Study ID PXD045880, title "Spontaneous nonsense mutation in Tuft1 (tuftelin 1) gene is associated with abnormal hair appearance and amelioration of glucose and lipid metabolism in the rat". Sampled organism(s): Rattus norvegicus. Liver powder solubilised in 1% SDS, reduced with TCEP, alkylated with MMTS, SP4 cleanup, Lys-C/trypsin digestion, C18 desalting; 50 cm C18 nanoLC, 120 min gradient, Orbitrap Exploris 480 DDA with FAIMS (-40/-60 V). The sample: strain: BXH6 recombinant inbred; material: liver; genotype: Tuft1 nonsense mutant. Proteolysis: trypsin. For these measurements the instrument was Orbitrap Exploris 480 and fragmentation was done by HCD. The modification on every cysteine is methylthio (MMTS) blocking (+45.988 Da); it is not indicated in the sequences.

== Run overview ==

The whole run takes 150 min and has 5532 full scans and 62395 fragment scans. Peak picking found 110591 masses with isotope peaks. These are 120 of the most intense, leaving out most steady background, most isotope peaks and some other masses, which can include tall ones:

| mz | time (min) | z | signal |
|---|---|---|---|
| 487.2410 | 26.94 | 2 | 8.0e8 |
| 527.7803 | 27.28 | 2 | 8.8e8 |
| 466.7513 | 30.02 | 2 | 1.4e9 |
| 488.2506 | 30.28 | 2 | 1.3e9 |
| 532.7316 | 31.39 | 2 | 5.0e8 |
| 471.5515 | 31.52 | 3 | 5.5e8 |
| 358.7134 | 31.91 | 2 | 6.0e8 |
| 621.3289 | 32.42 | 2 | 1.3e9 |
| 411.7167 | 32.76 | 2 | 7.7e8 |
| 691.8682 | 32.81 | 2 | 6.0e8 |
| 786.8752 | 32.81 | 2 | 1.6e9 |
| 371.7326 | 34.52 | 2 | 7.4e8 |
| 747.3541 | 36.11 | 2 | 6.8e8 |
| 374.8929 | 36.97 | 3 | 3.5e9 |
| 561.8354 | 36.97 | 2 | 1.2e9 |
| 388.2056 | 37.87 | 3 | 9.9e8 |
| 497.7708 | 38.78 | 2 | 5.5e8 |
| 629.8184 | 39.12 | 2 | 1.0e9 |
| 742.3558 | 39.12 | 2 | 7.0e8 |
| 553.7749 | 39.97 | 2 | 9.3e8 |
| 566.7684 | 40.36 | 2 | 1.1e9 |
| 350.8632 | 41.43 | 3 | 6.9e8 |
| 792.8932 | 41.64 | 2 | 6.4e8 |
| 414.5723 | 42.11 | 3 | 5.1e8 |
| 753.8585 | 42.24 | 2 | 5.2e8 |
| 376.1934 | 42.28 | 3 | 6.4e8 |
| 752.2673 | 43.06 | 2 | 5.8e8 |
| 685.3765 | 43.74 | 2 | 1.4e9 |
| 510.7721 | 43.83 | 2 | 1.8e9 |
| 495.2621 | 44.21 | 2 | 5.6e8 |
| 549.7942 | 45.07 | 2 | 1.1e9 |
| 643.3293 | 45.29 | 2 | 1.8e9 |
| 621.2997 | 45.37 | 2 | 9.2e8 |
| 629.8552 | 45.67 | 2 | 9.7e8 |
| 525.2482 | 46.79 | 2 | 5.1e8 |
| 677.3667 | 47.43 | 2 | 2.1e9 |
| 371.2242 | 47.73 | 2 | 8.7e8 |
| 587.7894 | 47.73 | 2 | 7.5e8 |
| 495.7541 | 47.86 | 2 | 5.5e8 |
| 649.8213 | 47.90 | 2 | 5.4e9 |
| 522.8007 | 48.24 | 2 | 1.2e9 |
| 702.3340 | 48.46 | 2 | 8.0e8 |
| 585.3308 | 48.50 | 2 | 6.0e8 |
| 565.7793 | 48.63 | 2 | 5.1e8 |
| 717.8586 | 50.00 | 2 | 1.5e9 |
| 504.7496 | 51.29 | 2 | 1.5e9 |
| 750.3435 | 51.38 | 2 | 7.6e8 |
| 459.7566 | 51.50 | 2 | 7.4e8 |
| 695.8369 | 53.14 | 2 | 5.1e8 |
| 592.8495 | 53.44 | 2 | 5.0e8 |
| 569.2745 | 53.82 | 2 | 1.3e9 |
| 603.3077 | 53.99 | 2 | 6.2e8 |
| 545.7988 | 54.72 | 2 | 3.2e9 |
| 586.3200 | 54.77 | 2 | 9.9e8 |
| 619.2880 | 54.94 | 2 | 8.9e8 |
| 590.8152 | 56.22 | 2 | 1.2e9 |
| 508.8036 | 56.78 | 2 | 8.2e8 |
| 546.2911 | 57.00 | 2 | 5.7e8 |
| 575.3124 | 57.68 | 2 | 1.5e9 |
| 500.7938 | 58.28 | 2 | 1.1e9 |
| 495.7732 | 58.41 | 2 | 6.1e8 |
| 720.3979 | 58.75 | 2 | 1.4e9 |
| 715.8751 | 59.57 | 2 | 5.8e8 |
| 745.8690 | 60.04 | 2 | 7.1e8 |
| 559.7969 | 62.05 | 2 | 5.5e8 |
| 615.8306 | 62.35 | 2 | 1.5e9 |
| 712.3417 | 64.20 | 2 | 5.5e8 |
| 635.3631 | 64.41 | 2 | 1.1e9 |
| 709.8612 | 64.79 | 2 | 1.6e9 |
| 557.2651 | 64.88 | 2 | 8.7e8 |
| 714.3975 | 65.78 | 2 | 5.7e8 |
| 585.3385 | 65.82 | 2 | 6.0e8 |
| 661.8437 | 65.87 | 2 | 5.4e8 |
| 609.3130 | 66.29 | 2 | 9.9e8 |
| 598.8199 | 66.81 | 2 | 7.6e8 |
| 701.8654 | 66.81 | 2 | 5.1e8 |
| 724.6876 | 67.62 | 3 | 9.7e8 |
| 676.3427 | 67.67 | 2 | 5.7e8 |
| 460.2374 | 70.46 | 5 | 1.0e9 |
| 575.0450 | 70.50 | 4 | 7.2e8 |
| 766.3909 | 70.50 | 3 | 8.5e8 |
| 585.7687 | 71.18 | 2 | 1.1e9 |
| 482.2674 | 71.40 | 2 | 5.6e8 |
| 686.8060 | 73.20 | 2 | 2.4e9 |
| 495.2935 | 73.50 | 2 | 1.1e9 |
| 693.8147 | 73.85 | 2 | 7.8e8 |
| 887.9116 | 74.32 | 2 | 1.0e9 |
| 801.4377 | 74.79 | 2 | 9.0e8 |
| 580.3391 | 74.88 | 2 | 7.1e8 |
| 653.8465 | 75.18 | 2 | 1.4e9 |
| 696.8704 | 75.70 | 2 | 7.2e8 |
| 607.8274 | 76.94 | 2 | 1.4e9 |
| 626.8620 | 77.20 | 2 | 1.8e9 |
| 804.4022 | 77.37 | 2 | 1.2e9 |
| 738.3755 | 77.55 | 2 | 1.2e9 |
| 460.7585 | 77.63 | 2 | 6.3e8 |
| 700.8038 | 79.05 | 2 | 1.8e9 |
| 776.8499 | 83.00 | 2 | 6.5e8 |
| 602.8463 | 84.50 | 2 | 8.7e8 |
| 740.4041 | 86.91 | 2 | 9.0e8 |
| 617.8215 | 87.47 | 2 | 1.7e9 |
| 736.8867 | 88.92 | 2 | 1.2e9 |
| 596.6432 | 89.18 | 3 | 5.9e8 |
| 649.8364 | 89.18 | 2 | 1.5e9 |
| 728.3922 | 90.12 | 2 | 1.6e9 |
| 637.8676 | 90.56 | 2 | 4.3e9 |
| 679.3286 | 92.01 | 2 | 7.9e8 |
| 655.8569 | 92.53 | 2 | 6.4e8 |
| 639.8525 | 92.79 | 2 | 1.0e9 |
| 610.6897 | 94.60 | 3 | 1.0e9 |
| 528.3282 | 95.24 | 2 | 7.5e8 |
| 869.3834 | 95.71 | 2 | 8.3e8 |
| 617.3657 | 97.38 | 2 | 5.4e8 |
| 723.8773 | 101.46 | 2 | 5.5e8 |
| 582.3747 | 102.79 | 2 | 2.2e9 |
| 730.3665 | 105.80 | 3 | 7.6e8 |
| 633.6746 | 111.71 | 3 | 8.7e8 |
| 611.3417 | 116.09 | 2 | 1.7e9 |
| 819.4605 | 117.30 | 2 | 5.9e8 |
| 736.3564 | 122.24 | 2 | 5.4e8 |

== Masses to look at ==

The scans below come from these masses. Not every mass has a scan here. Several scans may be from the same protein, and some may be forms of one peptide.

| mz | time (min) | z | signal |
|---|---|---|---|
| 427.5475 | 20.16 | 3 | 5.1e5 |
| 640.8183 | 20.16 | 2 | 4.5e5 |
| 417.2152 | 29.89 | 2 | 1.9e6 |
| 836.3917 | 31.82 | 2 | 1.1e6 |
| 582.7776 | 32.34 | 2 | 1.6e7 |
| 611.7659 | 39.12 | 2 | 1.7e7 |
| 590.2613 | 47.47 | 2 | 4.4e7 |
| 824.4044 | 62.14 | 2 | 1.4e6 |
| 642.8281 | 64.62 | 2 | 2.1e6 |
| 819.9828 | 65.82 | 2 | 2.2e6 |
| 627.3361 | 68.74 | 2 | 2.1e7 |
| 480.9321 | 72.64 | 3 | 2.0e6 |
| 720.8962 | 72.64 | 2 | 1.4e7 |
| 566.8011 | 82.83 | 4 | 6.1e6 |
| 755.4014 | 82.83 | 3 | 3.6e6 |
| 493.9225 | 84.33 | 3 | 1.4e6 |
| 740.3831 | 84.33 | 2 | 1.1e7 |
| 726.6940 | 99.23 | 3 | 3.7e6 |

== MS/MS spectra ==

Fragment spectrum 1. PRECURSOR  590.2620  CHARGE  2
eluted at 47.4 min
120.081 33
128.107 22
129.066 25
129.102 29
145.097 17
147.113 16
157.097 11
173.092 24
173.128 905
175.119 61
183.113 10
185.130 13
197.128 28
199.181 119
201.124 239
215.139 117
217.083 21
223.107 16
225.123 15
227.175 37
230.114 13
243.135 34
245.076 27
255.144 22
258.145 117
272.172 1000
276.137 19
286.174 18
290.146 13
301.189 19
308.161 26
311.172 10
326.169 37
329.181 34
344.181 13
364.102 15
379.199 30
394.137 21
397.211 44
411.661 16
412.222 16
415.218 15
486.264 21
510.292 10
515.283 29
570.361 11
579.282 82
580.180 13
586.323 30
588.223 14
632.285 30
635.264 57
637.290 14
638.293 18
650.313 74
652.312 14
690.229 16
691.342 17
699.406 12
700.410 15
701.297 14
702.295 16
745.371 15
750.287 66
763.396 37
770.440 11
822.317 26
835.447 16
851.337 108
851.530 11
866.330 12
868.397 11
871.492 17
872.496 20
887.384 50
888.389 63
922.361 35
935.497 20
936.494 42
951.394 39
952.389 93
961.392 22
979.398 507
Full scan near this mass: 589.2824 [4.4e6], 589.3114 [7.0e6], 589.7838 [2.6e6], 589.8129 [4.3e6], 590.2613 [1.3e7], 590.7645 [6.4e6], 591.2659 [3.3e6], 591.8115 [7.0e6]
Rank 1: TVGATDCVDPR 0.99
Matched peaks: y2 (272.172), a2 (173.128), y9 (979.398), b2 (201.124), b3 (258.145), y7 (851.337), y6 (750.287), y1 (175.119), y5 (635.264), y8 (922.361), b4 (329.181), internal VG-CO (129.102), internal GA (129.066), internal AT (173.092), y9-H2O (961.392), y2-NH3 (255.144), y4 (486.264), internal TD (217.083), a4 (301.189), internal AT-CO (145.097), b5-H2O (412.222), internal DCV (364.102), internal GAT (230.114), internal VG (157.097), b2-H2O (183.113), b4-H2O (311.172)
Probably mixed in: EITALAPSTM(+15.99)K, 2+, precursor 589.31. Ions: y1 (147.113), b2 (243.135), b3 (344.181), b4 (415.218), y5 (579.282), y6 (650.313), y7 (763.396)

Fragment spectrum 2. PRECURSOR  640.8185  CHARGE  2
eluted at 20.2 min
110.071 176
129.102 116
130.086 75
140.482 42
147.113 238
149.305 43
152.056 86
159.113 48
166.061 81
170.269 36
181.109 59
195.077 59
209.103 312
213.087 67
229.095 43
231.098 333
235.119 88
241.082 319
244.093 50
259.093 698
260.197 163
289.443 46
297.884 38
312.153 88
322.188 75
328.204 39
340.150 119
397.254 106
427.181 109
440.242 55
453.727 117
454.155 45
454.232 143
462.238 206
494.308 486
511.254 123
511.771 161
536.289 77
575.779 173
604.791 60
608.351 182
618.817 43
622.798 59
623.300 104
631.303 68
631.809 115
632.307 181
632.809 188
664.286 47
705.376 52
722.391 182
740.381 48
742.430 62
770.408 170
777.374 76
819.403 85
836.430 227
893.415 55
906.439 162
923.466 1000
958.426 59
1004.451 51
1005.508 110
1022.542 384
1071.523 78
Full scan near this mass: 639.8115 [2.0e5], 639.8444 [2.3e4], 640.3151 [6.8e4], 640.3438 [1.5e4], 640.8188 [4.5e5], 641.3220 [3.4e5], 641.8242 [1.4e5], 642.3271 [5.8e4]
Rank 1: EEVSNNNPHLK 0.99
Matched peaks: y8 (923.466), b2 (259.093), y4 (494.308), y9 (1022.542), a2 (231.098), b2-H2O (241.082), y1 (147.113), y7 (836.430), y8++ (462.238), prec-NH3++ isotope (632.809), y6 (722.391), y5 (608.351), prec-NH3++ (632.307), immonium H (110.071), y2 (260.197), y8-NH3 (906.439), y9++ (511.771), b3-H2O (340.150), y8-NH3++ (453.727), y1-H2O (129.102), prec-H2O++ (631.809), y9-NH3 (1005.508), b4-H2O (427.181), y3 (397.254), internal PH (235.119), y7-NH3 (819.403), y1-NH3 (130.086), y6-NH3 (705.376)

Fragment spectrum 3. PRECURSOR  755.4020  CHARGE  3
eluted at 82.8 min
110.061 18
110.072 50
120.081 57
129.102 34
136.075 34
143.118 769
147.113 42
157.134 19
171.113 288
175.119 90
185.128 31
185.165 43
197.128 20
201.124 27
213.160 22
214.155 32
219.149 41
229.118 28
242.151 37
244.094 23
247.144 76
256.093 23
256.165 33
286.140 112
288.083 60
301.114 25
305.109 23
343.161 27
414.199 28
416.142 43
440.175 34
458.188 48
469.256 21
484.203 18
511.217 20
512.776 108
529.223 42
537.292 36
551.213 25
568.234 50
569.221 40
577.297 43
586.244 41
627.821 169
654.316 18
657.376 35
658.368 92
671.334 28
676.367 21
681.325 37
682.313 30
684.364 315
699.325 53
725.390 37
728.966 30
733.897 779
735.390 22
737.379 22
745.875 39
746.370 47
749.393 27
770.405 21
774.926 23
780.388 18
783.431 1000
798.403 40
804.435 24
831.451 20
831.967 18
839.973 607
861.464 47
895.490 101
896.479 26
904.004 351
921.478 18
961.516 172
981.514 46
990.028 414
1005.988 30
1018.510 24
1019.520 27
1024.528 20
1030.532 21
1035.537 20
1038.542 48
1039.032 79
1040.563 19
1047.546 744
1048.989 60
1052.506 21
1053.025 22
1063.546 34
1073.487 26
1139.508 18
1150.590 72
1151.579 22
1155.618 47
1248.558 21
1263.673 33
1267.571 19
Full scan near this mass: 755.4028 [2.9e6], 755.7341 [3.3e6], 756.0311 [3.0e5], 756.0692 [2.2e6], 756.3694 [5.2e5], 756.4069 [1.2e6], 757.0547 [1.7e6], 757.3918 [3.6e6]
Rank 1: GLDGDQLVVLTESPFRPHQR 0.99
Matched peaks: y13++ (783.431), y12++ (733.897), a2 (143.118), y18++ (1047.546), y14++ (839.973), y17++ (990.028), y15++ (904.004), y11++ (684.364), b2 (171.113), y16++ (961.516), y10++ (627.821), b3 (286.140), y8++ (512.776), y15-NH3++ (895.490), y1 (175.119), y18-NH3++ (1039.032), internal DGD (288.083), immonium F (120.081), b7 (699.325), b6-H2O (568.234), immonium H (110.072), b5 (458.188), y18-H2O++ (1038.542), b18++ (981.514), internal LV-CO (185.165), y9++ (577.297), internal DGDQ (416.142), b6 (586.244), b6-NH3 (569.221), b8 (798.403), internal QL (242.151), b7-H2O (681.325), y12-NH3++ (725.390), y4 (537.292), b5-H2O (440.175), internal QL-CO (214.155), internal GDQL (414.199), a7 (671.334), internal LD (229.118), internal LD-CO (201.124), b4 (343.161), prec-H2O+++ (749.393), internal GDQ (301.114), internal DQ (244.094), y13-NH3++ (774.926), internal LV (213.160), y7++ (469.256), a8 (770.405), y5-NH3 (676.367), b8-H2O (780.388)

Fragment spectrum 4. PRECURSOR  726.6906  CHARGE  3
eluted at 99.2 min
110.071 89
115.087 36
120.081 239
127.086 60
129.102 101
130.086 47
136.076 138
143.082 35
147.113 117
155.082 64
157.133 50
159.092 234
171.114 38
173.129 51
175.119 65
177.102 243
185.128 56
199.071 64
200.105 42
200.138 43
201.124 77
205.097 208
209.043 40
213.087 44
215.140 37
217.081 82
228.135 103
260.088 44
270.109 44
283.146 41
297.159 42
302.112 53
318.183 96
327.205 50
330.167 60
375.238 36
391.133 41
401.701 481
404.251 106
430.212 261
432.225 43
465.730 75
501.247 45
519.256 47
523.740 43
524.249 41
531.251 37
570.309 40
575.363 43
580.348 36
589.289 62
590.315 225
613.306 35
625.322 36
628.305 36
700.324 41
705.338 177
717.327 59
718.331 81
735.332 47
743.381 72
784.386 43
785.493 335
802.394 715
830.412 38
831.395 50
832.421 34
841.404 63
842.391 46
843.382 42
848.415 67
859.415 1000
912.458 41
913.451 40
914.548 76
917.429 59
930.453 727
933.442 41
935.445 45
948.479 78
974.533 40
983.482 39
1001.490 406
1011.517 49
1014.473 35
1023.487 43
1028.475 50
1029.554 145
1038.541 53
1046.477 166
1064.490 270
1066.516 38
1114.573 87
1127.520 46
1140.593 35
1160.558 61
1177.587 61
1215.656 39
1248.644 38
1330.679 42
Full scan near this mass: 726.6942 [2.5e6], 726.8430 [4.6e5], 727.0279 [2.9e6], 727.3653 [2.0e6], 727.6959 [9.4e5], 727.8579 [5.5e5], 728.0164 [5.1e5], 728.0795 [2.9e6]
Rank 1: GFLNSSELSELAAGPDGEGSLK 0.99
Matched peaks: y9 (859.415), y10 (930.453), y8 (802.394), y8++ (401.701), y11 (1001.490), b10 (1064.490), y9++ (430.212), a2 (177.102), immonium F (120.081), y6 (590.315), b2 (205.097), y7 (705.338), b10-H2O (1046.477), y1 (147.113), y4 (404.251), internal LN (228.135), y1-H2O (129.102), b3 (318.183), y12 (1114.573), internal SE (217.081), internal LS (201.124), y10++ (465.730), b8 (848.415), internal SE-H2O (199.071), internal GP (155.082), y9-H2O (841.404), internal GP-CO (127.086), internal SEL (330.167), b7-H2O (717.327), b9-H2O (917.429), internal LA (185.128), internal LS-CO (173.129), b8-NH3 (831.395), internal LA-CO (157.133), b5 (519.256), b7 (735.332), y1-NH3 (130.086), y9-NH3 (842.391), y11++ (501.247), b9 (935.445), internal PD (213.087), internal GPD (270.109), b4 (432.225), y8-H2O (784.386), internal LN-CO (200.138), internal AAG (200.105), y11-H2O (983.482), y17++ (830.412), internal AA-CO (115.087), y13-H2O++ (613.306), internal AA (143.082)

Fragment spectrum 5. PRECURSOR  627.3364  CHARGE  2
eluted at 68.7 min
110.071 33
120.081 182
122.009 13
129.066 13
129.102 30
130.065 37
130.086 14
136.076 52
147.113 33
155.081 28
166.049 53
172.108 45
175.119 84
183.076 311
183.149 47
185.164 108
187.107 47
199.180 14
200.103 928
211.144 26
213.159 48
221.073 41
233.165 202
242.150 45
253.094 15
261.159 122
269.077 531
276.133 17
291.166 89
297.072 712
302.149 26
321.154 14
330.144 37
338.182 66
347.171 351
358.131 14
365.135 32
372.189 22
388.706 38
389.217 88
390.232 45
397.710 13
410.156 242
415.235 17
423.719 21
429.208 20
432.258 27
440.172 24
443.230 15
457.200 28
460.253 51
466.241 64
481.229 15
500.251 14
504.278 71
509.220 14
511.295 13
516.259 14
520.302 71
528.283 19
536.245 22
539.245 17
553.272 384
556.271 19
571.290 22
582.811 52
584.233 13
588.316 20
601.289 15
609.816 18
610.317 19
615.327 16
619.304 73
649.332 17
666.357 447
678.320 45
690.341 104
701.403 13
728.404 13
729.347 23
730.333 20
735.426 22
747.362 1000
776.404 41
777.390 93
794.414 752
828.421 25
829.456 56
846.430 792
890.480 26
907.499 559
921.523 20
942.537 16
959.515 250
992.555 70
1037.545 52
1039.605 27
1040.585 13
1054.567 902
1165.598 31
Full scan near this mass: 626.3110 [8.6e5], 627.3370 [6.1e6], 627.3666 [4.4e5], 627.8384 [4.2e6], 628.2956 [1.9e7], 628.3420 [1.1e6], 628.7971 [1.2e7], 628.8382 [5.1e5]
Rank 1: AQFLQLSQYR 0.99
Matched peaks: b2 (200.103), y8 (1054.567), y6 (794.414), y7 (907.499), y5 (666.357), y4 (553.272), b3 (347.171), b2-NH3 (183.076), internal FL-CO (233.165), immonium F (120.081), internal FL (261.159), y6-NH3 (777.390), internal QFL (389.217), y1 (175.119), y2 (338.182), y3 (466.241), y9-H2O++ (582.811), y8-NH3 (1037.545), immonium Y (136.076), b4 (460.253), a2 (172.108), internal LQ (242.150), y6-H2O (776.404), y6-H2O++ (388.706), b3-NH3 (330.144), y9-NH3 (1165.598), a4 (432.258), y7-NH3 (890.480), b5-NH3 (571.290), y4-NH3 (536.245), b5 (588.316), internal QF (276.133), y5-NH3 (649.332), b4-NH3 (443.230), y2-NH3 (321.154), b6 (701.403), y6++ (397.710)

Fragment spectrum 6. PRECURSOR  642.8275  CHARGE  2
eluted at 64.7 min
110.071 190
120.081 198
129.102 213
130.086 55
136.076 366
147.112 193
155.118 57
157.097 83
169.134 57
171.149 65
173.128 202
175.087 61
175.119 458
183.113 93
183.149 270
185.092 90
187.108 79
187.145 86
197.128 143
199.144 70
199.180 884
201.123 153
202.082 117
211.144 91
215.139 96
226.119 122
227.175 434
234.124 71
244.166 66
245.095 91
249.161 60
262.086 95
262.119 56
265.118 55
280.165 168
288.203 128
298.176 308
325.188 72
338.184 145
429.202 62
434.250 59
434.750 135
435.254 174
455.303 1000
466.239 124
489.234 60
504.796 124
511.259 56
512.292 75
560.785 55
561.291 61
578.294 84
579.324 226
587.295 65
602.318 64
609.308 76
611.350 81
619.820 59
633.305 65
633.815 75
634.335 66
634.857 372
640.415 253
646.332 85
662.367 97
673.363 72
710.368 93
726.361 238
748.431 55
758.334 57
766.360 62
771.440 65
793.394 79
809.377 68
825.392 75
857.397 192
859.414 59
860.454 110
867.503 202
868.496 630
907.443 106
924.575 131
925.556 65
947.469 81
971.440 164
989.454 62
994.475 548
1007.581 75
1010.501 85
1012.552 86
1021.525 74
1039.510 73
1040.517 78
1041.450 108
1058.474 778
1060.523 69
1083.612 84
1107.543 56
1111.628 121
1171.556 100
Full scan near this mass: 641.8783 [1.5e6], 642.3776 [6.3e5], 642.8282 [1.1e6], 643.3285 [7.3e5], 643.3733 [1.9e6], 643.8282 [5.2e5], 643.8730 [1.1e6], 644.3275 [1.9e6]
Rank 1: LLSNMM(+15.99)LQYR 0.90; LLSNM(+15.99)MLQYR 0.10
Too few site-determining ions to place the modification firmly.
Matched peaks (top candidate): a2 (199.180), y8 (1058.474), y8-CH4SO (994.475), y1 (175.119), b2 (227.175), immonium Y (136.076), y5 (726.361), y4 (579.324), y6 (857.397), y7 (971.440), y2 (338.184), y3 (466.239), y8-NH3 (1041.450), y7-CH4SO (907.443), y9 (1171.556), b8 (947.469), prec-H2O++ (633.815), y6++ (429.202)

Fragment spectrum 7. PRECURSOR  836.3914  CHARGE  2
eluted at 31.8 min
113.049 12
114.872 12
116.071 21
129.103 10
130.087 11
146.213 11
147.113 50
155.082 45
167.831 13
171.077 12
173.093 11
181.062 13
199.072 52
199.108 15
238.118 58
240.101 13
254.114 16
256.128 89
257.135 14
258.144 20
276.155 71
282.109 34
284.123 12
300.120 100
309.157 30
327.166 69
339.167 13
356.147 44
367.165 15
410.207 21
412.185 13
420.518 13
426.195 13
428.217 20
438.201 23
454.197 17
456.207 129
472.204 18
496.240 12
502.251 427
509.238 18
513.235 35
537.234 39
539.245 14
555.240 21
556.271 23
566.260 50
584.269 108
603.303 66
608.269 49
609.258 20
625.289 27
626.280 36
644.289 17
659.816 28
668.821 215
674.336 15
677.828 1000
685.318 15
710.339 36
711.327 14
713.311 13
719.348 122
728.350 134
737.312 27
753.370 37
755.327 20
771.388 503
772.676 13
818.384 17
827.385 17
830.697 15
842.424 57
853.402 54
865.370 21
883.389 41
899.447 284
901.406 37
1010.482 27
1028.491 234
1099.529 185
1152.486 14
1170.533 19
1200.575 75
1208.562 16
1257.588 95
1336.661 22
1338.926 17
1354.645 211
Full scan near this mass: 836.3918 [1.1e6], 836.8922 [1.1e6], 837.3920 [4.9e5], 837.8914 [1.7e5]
Rank 1: ESTPGTAEGAPATPEEK 0.99
Matched peaks: y14++ (677.828), y7 (771.388), y4 (502.251), y9 (899.447), y10 (1028.491), y14-H2O++ (668.821), y14 (1354.645), y11 (1099.529), y15++ (728.350), internal PGTAE (456.207), y15-H2O++ (719.348), b3-H2O (300.120), y13 (1257.588), internal TPG (256.128), y12 (1200.575), y2 (276.155), internal PGTA (327.166), y5 (603.303), internal TPG-H2O (238.118), y8 (842.424), b2-H2O (199.072), y1 (147.113), internal PG (155.082), internal PEE (356.147), b10-H2O (883.389), y7-H2O (753.370), b7-H2O (626.280), y10-H2O (1010.482), b6-H2O (555.240), y2-H2O (258.144), b8-H2O (755.327), b13 (1170.533), b5 (472.204), b7 (644.289), prec-H2O++ (827.385), b5-H2O (454.197), internal TP (199.108), y6 (674.336), internal PATPE (496.240), y1-NH3 (130.087), internal TA (173.093), y1-H2O (129.103)

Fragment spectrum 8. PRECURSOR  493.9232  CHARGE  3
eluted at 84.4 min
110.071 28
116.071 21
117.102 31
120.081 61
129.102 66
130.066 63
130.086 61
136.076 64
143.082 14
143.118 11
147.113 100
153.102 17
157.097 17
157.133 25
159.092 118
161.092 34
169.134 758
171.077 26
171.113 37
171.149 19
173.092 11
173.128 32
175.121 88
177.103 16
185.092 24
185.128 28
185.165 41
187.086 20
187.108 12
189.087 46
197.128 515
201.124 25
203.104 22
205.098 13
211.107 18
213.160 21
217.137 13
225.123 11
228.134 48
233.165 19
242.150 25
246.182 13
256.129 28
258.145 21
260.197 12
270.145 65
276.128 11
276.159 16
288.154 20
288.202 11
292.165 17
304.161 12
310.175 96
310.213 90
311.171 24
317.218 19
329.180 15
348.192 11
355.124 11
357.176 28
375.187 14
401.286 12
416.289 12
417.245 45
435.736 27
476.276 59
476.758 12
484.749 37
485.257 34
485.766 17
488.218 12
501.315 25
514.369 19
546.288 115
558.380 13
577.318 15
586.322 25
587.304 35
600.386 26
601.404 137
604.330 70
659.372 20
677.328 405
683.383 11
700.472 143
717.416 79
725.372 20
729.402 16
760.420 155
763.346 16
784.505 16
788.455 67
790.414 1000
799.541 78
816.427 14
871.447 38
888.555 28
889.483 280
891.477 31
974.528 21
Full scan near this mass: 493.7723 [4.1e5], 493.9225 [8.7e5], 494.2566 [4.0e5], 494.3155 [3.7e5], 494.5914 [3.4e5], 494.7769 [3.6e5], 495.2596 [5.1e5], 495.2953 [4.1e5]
Rank 1: TTATMWALQSIEK 0.90
Matched peaks: immonium W (159.092), y1 (147.113), y6 (717.416), y5 (604.330), y7 (788.455), y1-H2O (129.102), y2-NH3++ (130.066), y1-NH3 (130.086), y4 (476.276), y5-NH3 (587.304), b3-H2O (256.129), b4-H2O (357.176), y5-H2O (586.322), b2-H2O (185.092), b2 (203.104), y2-H2O (258.145), y8 (974.528), y2 (276.159), b7 (763.346), b4 (375.187), b5-H2O (488.218)

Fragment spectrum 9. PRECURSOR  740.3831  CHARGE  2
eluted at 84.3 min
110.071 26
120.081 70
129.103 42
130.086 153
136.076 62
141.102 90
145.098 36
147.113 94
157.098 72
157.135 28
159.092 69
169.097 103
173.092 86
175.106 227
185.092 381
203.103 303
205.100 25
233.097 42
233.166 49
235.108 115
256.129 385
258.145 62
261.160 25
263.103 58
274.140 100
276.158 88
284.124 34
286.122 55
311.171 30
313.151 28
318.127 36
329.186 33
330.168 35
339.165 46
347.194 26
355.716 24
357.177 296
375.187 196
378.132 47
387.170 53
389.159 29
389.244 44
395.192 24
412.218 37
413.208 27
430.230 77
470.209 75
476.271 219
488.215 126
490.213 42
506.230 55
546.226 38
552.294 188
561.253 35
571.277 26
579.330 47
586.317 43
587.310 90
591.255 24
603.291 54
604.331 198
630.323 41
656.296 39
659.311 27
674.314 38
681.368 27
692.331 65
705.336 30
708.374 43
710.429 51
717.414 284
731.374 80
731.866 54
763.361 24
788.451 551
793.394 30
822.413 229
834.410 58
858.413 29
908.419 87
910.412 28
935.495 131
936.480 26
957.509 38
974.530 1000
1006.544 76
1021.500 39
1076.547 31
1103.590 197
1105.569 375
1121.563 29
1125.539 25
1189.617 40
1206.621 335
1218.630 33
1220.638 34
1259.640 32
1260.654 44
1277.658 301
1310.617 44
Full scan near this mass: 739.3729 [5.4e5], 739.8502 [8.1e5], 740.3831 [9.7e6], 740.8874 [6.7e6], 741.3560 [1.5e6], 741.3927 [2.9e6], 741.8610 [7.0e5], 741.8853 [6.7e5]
Same neutral mass as scan 8, in a different charge state and at about the same time. Shared peaks include scan 8's b4, y1, y2, y4, y5, y6, y7 and y8.
Rank 1: TTATMWALQSIEK 0.99
Matched peaks: y8 (974.530), y7 (788.451), b3-H2O (256.129), b2-H2O (185.092), y9 (1105.569), y10 (1206.621), b2 (203.103), y11 (1277.658), b4-H2O (357.177), y6 (717.414), a2 (175.106), y4 (476.271), y5 (604.331), b4 (375.187), y1-NH3 (130.086), b5-H2O (488.215), b3 (274.140), y1 (147.113), y5-NH3 (587.310), y2 (276.158), internal TA (173.092), prec-H2O++ (731.374), immonium W (159.092), y2-H2O (258.145), b5 (506.230), prec-NH3++ (731.866), y3 (389.244), y5-H2O (586.317), internal TM (233.097), internal ATMW (490.213), y1-H2O (129.103), y11-H2O++ (630.323), y8-NH3 (957.509), internal TA-CO (145.098), internal MW (318.127), internal SIE (330.168), y11-H2O (1259.640), b8-H2O (858.413), a4 (347.194), internal TM-CO (205.100)
Probably mixed in: DFDPAINEYIQR, 2+, precursor 740.86. Ions: b2 (263.103), b3 (378.132), y4 (579.330), y6 (822.413), y7 (935.495), y9 (1103.590)

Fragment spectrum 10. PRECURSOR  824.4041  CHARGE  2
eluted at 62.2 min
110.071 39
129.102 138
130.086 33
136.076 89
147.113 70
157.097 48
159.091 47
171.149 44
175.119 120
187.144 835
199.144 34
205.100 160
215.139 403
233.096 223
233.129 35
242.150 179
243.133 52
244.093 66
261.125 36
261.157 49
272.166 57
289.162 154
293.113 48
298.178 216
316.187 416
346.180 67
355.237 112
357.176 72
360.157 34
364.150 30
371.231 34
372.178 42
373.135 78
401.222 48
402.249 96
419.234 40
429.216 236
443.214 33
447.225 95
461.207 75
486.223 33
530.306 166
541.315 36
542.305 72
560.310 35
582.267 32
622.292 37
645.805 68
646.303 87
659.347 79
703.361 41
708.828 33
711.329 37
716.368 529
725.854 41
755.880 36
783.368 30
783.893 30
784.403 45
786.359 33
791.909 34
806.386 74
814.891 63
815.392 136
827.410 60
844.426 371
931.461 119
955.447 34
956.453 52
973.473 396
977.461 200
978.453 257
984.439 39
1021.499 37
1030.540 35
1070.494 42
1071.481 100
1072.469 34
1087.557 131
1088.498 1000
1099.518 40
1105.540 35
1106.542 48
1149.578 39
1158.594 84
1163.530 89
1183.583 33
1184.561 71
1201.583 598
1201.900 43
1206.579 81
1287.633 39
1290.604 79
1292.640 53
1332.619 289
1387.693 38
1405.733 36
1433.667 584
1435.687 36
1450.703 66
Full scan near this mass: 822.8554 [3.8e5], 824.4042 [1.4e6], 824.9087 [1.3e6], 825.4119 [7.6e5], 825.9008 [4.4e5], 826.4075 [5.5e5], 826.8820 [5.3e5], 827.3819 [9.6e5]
Rank 1: TITMLDEQGEQLNR 0.99
Matched peaks: y9 (1088.498), a2 (187.144), y10 (1201.583), y12 (1433.667), y6 (716.368), b3 (316.187), b2 (215.139), y8 (973.473), y7 (844.426), y11 (1332.619), b4-H2O (429.216), internal TM (233.096), b3-H2O (298.178), internal QL (242.150), y4 (530.306), internal TM-CO (205.100), y2 (289.162), prec-H2O++ (815.392), y1 (175.119), y3 (402.249), b4 (447.225), y5 (659.347), internal DEQ (373.135), internal TMLD (461.207), b5-H2O (542.305), y10-NH3 (1184.561), internal ITM (346.180), y9-H2O (1070.494), a4 (419.234), b5 (560.310), internal MLD (360.157), y12-NH3++ (708.828), internal LDEQ (486.223)
Probably mixed in: VVYEAGVFDVTAGHGK, 2+, precursor 824.92. Ions: y1 (147.113), b2 (199.144), y9 (931.461), y11 (1087.557), y12 (1158.594), y13 (1287.633), y14 (1450.703)

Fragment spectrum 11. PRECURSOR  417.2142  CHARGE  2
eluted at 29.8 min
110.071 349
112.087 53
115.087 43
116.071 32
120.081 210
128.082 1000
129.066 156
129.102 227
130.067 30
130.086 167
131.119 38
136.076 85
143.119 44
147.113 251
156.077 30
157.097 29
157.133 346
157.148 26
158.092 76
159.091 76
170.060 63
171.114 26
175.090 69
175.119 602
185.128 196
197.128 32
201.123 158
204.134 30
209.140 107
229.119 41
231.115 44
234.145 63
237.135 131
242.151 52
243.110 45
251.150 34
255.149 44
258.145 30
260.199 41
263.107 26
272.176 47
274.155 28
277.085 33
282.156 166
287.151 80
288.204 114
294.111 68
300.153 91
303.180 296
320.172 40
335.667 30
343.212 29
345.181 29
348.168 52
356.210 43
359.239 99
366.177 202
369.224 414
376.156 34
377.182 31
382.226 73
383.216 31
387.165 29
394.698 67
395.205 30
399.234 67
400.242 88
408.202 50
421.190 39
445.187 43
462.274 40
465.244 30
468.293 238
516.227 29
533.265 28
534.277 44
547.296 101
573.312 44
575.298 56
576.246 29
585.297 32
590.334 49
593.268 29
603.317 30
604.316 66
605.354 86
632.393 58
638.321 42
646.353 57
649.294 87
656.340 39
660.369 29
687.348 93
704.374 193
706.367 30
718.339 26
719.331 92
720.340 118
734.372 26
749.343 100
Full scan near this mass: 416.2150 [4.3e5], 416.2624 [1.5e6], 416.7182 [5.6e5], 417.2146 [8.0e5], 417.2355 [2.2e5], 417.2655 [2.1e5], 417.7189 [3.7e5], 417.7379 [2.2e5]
Rank 1: LADMDLR 0.90
Matched peaks: y1 (175.119), a2 (157.133), b2 (185.128), y6 (720.340), y2 (288.204), b3 (300.153), y5 (649.294), y1-NH3 (158.092), immonium R-NH3 (112.087), prec-H2O++ (408.202), y4 (534.277)

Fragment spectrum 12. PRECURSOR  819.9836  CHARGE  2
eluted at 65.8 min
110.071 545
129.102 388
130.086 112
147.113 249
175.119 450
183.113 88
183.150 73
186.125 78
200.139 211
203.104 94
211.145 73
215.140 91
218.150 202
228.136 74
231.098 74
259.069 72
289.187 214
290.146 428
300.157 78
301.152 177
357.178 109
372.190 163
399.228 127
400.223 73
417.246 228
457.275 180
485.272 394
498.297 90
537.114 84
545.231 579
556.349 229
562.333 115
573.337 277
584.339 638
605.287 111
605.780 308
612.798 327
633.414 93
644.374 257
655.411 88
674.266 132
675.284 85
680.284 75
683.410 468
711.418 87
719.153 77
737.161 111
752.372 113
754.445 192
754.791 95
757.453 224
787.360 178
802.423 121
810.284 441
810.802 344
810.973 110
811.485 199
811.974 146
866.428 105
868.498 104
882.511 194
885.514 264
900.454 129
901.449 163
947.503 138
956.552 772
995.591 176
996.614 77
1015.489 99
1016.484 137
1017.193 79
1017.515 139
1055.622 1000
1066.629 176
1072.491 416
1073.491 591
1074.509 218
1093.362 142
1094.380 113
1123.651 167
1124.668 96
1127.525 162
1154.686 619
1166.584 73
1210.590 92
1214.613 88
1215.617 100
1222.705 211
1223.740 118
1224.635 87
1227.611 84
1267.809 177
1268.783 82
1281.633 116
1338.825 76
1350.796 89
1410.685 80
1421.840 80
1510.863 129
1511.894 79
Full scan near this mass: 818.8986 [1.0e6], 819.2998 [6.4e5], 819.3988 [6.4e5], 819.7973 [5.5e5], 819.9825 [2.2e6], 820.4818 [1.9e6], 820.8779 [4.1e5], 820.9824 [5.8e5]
Rank 1: KGDALVVAQLAGVQAAK 0.99
Matched peaks: y11 (1055.622), y10 (956.552), b6 (584.339), y12 (1154.686), b7 (683.410), b5 (485.272), y1-H2O (129.102), y6 (573.337), y9 (885.514), y7 (644.374), y1 (147.113), a6 (556.349), y4 (417.246), y8 (757.453), y3 (289.187), y2-H2O (200.139), b13 (1222.705), y2 (218.150), b9 (882.511), b8 (754.445), a5 (457.275), b3 (301.152), b10 (995.591), b11 (1066.629), b12 (1123.651), b4 (372.190), y16 (1510.863), internal DALV (399.228), b12++ (562.333), y1-NH3 (130.086), prec-H2O++ (810.973), internal GDAL (357.178), y9-NH3 (868.498), b10++ (498.297), b14 (1350.796), a7 (655.411), b15++ (711.418), b2 (186.125), internal DAL (300.157), y14 (1338.825), internal VQ (228.136), y4-NH3 (400.223)

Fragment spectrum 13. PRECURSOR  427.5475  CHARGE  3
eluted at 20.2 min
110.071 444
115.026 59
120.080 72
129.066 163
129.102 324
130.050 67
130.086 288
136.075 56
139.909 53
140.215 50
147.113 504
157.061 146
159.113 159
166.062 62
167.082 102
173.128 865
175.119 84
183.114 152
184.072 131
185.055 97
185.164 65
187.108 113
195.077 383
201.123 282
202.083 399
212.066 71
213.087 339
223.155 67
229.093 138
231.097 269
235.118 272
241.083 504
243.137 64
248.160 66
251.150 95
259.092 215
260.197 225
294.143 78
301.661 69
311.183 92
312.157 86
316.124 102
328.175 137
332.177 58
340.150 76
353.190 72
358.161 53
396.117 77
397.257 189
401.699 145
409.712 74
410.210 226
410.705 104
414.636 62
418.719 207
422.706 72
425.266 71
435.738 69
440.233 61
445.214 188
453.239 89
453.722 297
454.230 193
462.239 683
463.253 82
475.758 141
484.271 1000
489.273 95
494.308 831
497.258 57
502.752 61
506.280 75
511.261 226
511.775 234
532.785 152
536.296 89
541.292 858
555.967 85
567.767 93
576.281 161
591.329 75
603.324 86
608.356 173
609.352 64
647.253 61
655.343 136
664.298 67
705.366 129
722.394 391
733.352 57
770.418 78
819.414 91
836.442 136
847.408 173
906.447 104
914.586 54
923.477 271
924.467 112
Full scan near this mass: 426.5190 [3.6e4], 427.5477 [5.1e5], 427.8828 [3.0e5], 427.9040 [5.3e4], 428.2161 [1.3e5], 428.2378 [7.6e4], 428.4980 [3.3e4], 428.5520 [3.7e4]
The same neutral mass as scan 2, at another charge and at about the same time. Recurring here: scan 2's y3, y4, y5, y6, y7, y8, y8++ and y9++.
Rank 1: EEVSNNNPHLK 0.99
Matched peaks: y4 (494.308), y8++ (462.239), y1 (147.113), b2-H2O (241.083), immonium H (110.071), y6 (722.394), y1-H2O (129.102), y8-NH3++ (453.722), y1-NH3 (130.086), y8 (923.477), a2 (231.097), y9++ (511.775), y7-NH3++ (410.210), y2 (260.197), b2 (259.092), y7++ (418.719), y3 (397.257), y5 (608.356), y7 (836.442), y6-NH3 (705.366), y8-NH3 (906.447), internal SNN (316.124), b10++ (567.767), y7-NH3 (819.414), y8-H2O++ (453.239), b3-H2O (340.150), y5-NH3 (591.329), y6-NH3++ (353.190), b3 (358.161)

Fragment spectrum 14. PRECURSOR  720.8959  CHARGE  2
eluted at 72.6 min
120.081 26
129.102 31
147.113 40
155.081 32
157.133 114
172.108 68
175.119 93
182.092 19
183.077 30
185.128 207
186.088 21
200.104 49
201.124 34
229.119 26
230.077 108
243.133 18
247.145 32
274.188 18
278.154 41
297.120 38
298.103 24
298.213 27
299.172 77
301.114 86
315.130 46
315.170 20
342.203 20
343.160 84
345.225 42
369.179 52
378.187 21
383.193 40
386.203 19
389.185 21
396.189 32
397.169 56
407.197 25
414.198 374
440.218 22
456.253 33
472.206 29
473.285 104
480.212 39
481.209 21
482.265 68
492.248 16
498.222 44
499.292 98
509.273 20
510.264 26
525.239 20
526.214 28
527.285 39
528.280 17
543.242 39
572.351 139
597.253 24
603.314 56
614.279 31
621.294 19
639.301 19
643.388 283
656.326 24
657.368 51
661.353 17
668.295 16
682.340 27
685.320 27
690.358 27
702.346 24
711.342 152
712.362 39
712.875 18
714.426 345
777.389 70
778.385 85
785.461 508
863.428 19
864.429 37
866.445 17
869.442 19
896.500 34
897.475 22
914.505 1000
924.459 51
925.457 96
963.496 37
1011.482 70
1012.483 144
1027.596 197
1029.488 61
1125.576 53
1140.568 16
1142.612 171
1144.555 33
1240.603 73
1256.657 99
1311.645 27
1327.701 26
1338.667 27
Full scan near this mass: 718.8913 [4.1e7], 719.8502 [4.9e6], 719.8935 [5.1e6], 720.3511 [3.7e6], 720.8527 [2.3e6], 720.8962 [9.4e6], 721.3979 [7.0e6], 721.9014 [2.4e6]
Rank 1: LANDIEAAAVQAVR 0.99
Matched peaks: y9 (914.505), y8 (785.461), b4 (414.198), y7 (714.426), y6 (643.388), b2 (185.128), y10 (1027.596), y11 (1142.612), y5 (572.351), a2 (157.133), internal ND (230.077), y4 (473.285), y12 (1256.657), y1 (175.119), internal AND (301.114), internal NDI (343.160), b3 (299.172), b4-NH3 (397.169), y3 (345.225), b5 (527.285), internal DI-CO (201.124), y9-H2O (896.500), y4-NH3 (456.253), b4-H2O (396.189), internal NDIE (472.206), internal DI (229.119), y13 (1327.701), b6 (656.326), y9-NH3 (897.475), internal AN (186.088), b5-H2O (509.273), b6-NH3 (639.301), b9 (869.442), a4 (386.203), y2 (274.188), internal IE (243.133)
Probably mixed in: QADLSFSSPVEMK, 2+, precursor 719.85. Ions: y1 (147.113), b2 (200.104), y2 (278.154), b3 (315.130), y3 (407.197), y5 (603.314), y9 (1011.482)

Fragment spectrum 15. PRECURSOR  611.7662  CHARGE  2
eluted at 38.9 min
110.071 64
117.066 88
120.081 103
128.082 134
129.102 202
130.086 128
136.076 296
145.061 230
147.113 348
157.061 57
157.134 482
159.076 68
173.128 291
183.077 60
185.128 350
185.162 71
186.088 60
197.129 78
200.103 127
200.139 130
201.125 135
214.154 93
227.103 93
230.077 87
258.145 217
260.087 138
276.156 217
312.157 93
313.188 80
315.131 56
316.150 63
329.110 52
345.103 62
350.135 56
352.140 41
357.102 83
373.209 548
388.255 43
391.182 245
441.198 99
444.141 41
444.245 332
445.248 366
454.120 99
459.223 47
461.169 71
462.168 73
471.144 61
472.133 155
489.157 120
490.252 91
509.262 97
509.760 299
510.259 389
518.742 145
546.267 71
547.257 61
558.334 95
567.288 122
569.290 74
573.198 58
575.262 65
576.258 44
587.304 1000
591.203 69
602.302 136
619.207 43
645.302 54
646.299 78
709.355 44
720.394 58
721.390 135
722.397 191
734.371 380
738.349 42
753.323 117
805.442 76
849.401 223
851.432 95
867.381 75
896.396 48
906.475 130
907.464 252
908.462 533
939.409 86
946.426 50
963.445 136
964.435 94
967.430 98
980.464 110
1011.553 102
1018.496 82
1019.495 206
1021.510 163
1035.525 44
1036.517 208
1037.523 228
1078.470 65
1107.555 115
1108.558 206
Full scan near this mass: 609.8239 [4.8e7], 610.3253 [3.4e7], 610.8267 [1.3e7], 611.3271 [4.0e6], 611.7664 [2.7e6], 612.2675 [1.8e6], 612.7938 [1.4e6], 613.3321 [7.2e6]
Rank 1: SGDNDFPVDEK 0.99
Matched peaks: y5 (587.304), y6 (734.371), y1 (147.113), y3 (391.182), b2 (145.061), y7 (849.401), y2-H2O (258.145), y2 (276.156), y1-H2O (129.102), b5-NH3 (472.133), b3 (260.087), y8 (963.445), y1-NH3 (130.086), b5 (489.157), immonium F (120.081), internal PVDE (441.198), internal PVD (312.157), y4 (490.252), a2 (117.066), b4-NH3 (357.102), y5-H2O (569.290), y9 (1078.470), internal DND (345.103), b5-H2O (471.144), internal DFPV (459.223)

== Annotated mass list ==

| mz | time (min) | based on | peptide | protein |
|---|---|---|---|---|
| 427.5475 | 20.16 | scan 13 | EEVSNNNPHLK | Grpel1 |
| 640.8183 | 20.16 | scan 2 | EEVSNNNPHLK | Grpel1 |
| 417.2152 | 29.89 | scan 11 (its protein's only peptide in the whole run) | LADMDLR | Traf3 (rests on one peptide) |
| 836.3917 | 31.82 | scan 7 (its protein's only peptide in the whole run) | ESTPGTAEGAPATPEEK | Smpx (rests on one peptide) |
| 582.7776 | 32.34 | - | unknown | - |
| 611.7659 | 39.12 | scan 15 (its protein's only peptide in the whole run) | SGDNDFPVDEK | Akr1c13 (rests on one peptide) |
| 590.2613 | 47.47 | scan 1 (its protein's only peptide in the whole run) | TVGATDCVDPR | Adh1c (rests on one peptide) |
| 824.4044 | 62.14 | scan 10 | TITMLDEQGEQLNR | Snap23 |
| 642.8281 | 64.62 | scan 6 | LLSNMM(+15.99)LQYR (site uncertain) | Psmb8 |
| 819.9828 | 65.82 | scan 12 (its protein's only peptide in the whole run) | KGDALVVAQLAGVQAAK | Mocs1 (rests on one peptide) |
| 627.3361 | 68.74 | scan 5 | AQFLQLSQYR | H6pd |
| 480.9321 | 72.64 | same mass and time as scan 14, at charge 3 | LANDIEAAAVQAVR | H6pd |
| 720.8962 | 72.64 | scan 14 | LANDIEAAAVQAVR | H6pd |
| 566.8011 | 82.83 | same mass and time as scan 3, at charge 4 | GLDGDQLVVLTESPFRPHQR | H6pd |
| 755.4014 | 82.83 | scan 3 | GLDGDQLVVLTESPFRPHQR | H6pd |
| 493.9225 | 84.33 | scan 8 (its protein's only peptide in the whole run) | TTATMWALQSIEK | Tmem205 (rests on one peptide) |
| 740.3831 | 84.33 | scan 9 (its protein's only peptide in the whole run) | TTATMWALQSIEK | Tmem205 (rests on one peptide) |
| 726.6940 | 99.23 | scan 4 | GFLNSSELSELAAGPDGEGSLK | Tsfm |

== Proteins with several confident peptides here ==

- Scans 3, 5 and 14: 3 peptides of GDH/6PGL endoplasmic bifunctional protein (H6pd, A6IUC4). These scans cover residues 105-114, 573-586 and 715-734 of its 797 residues.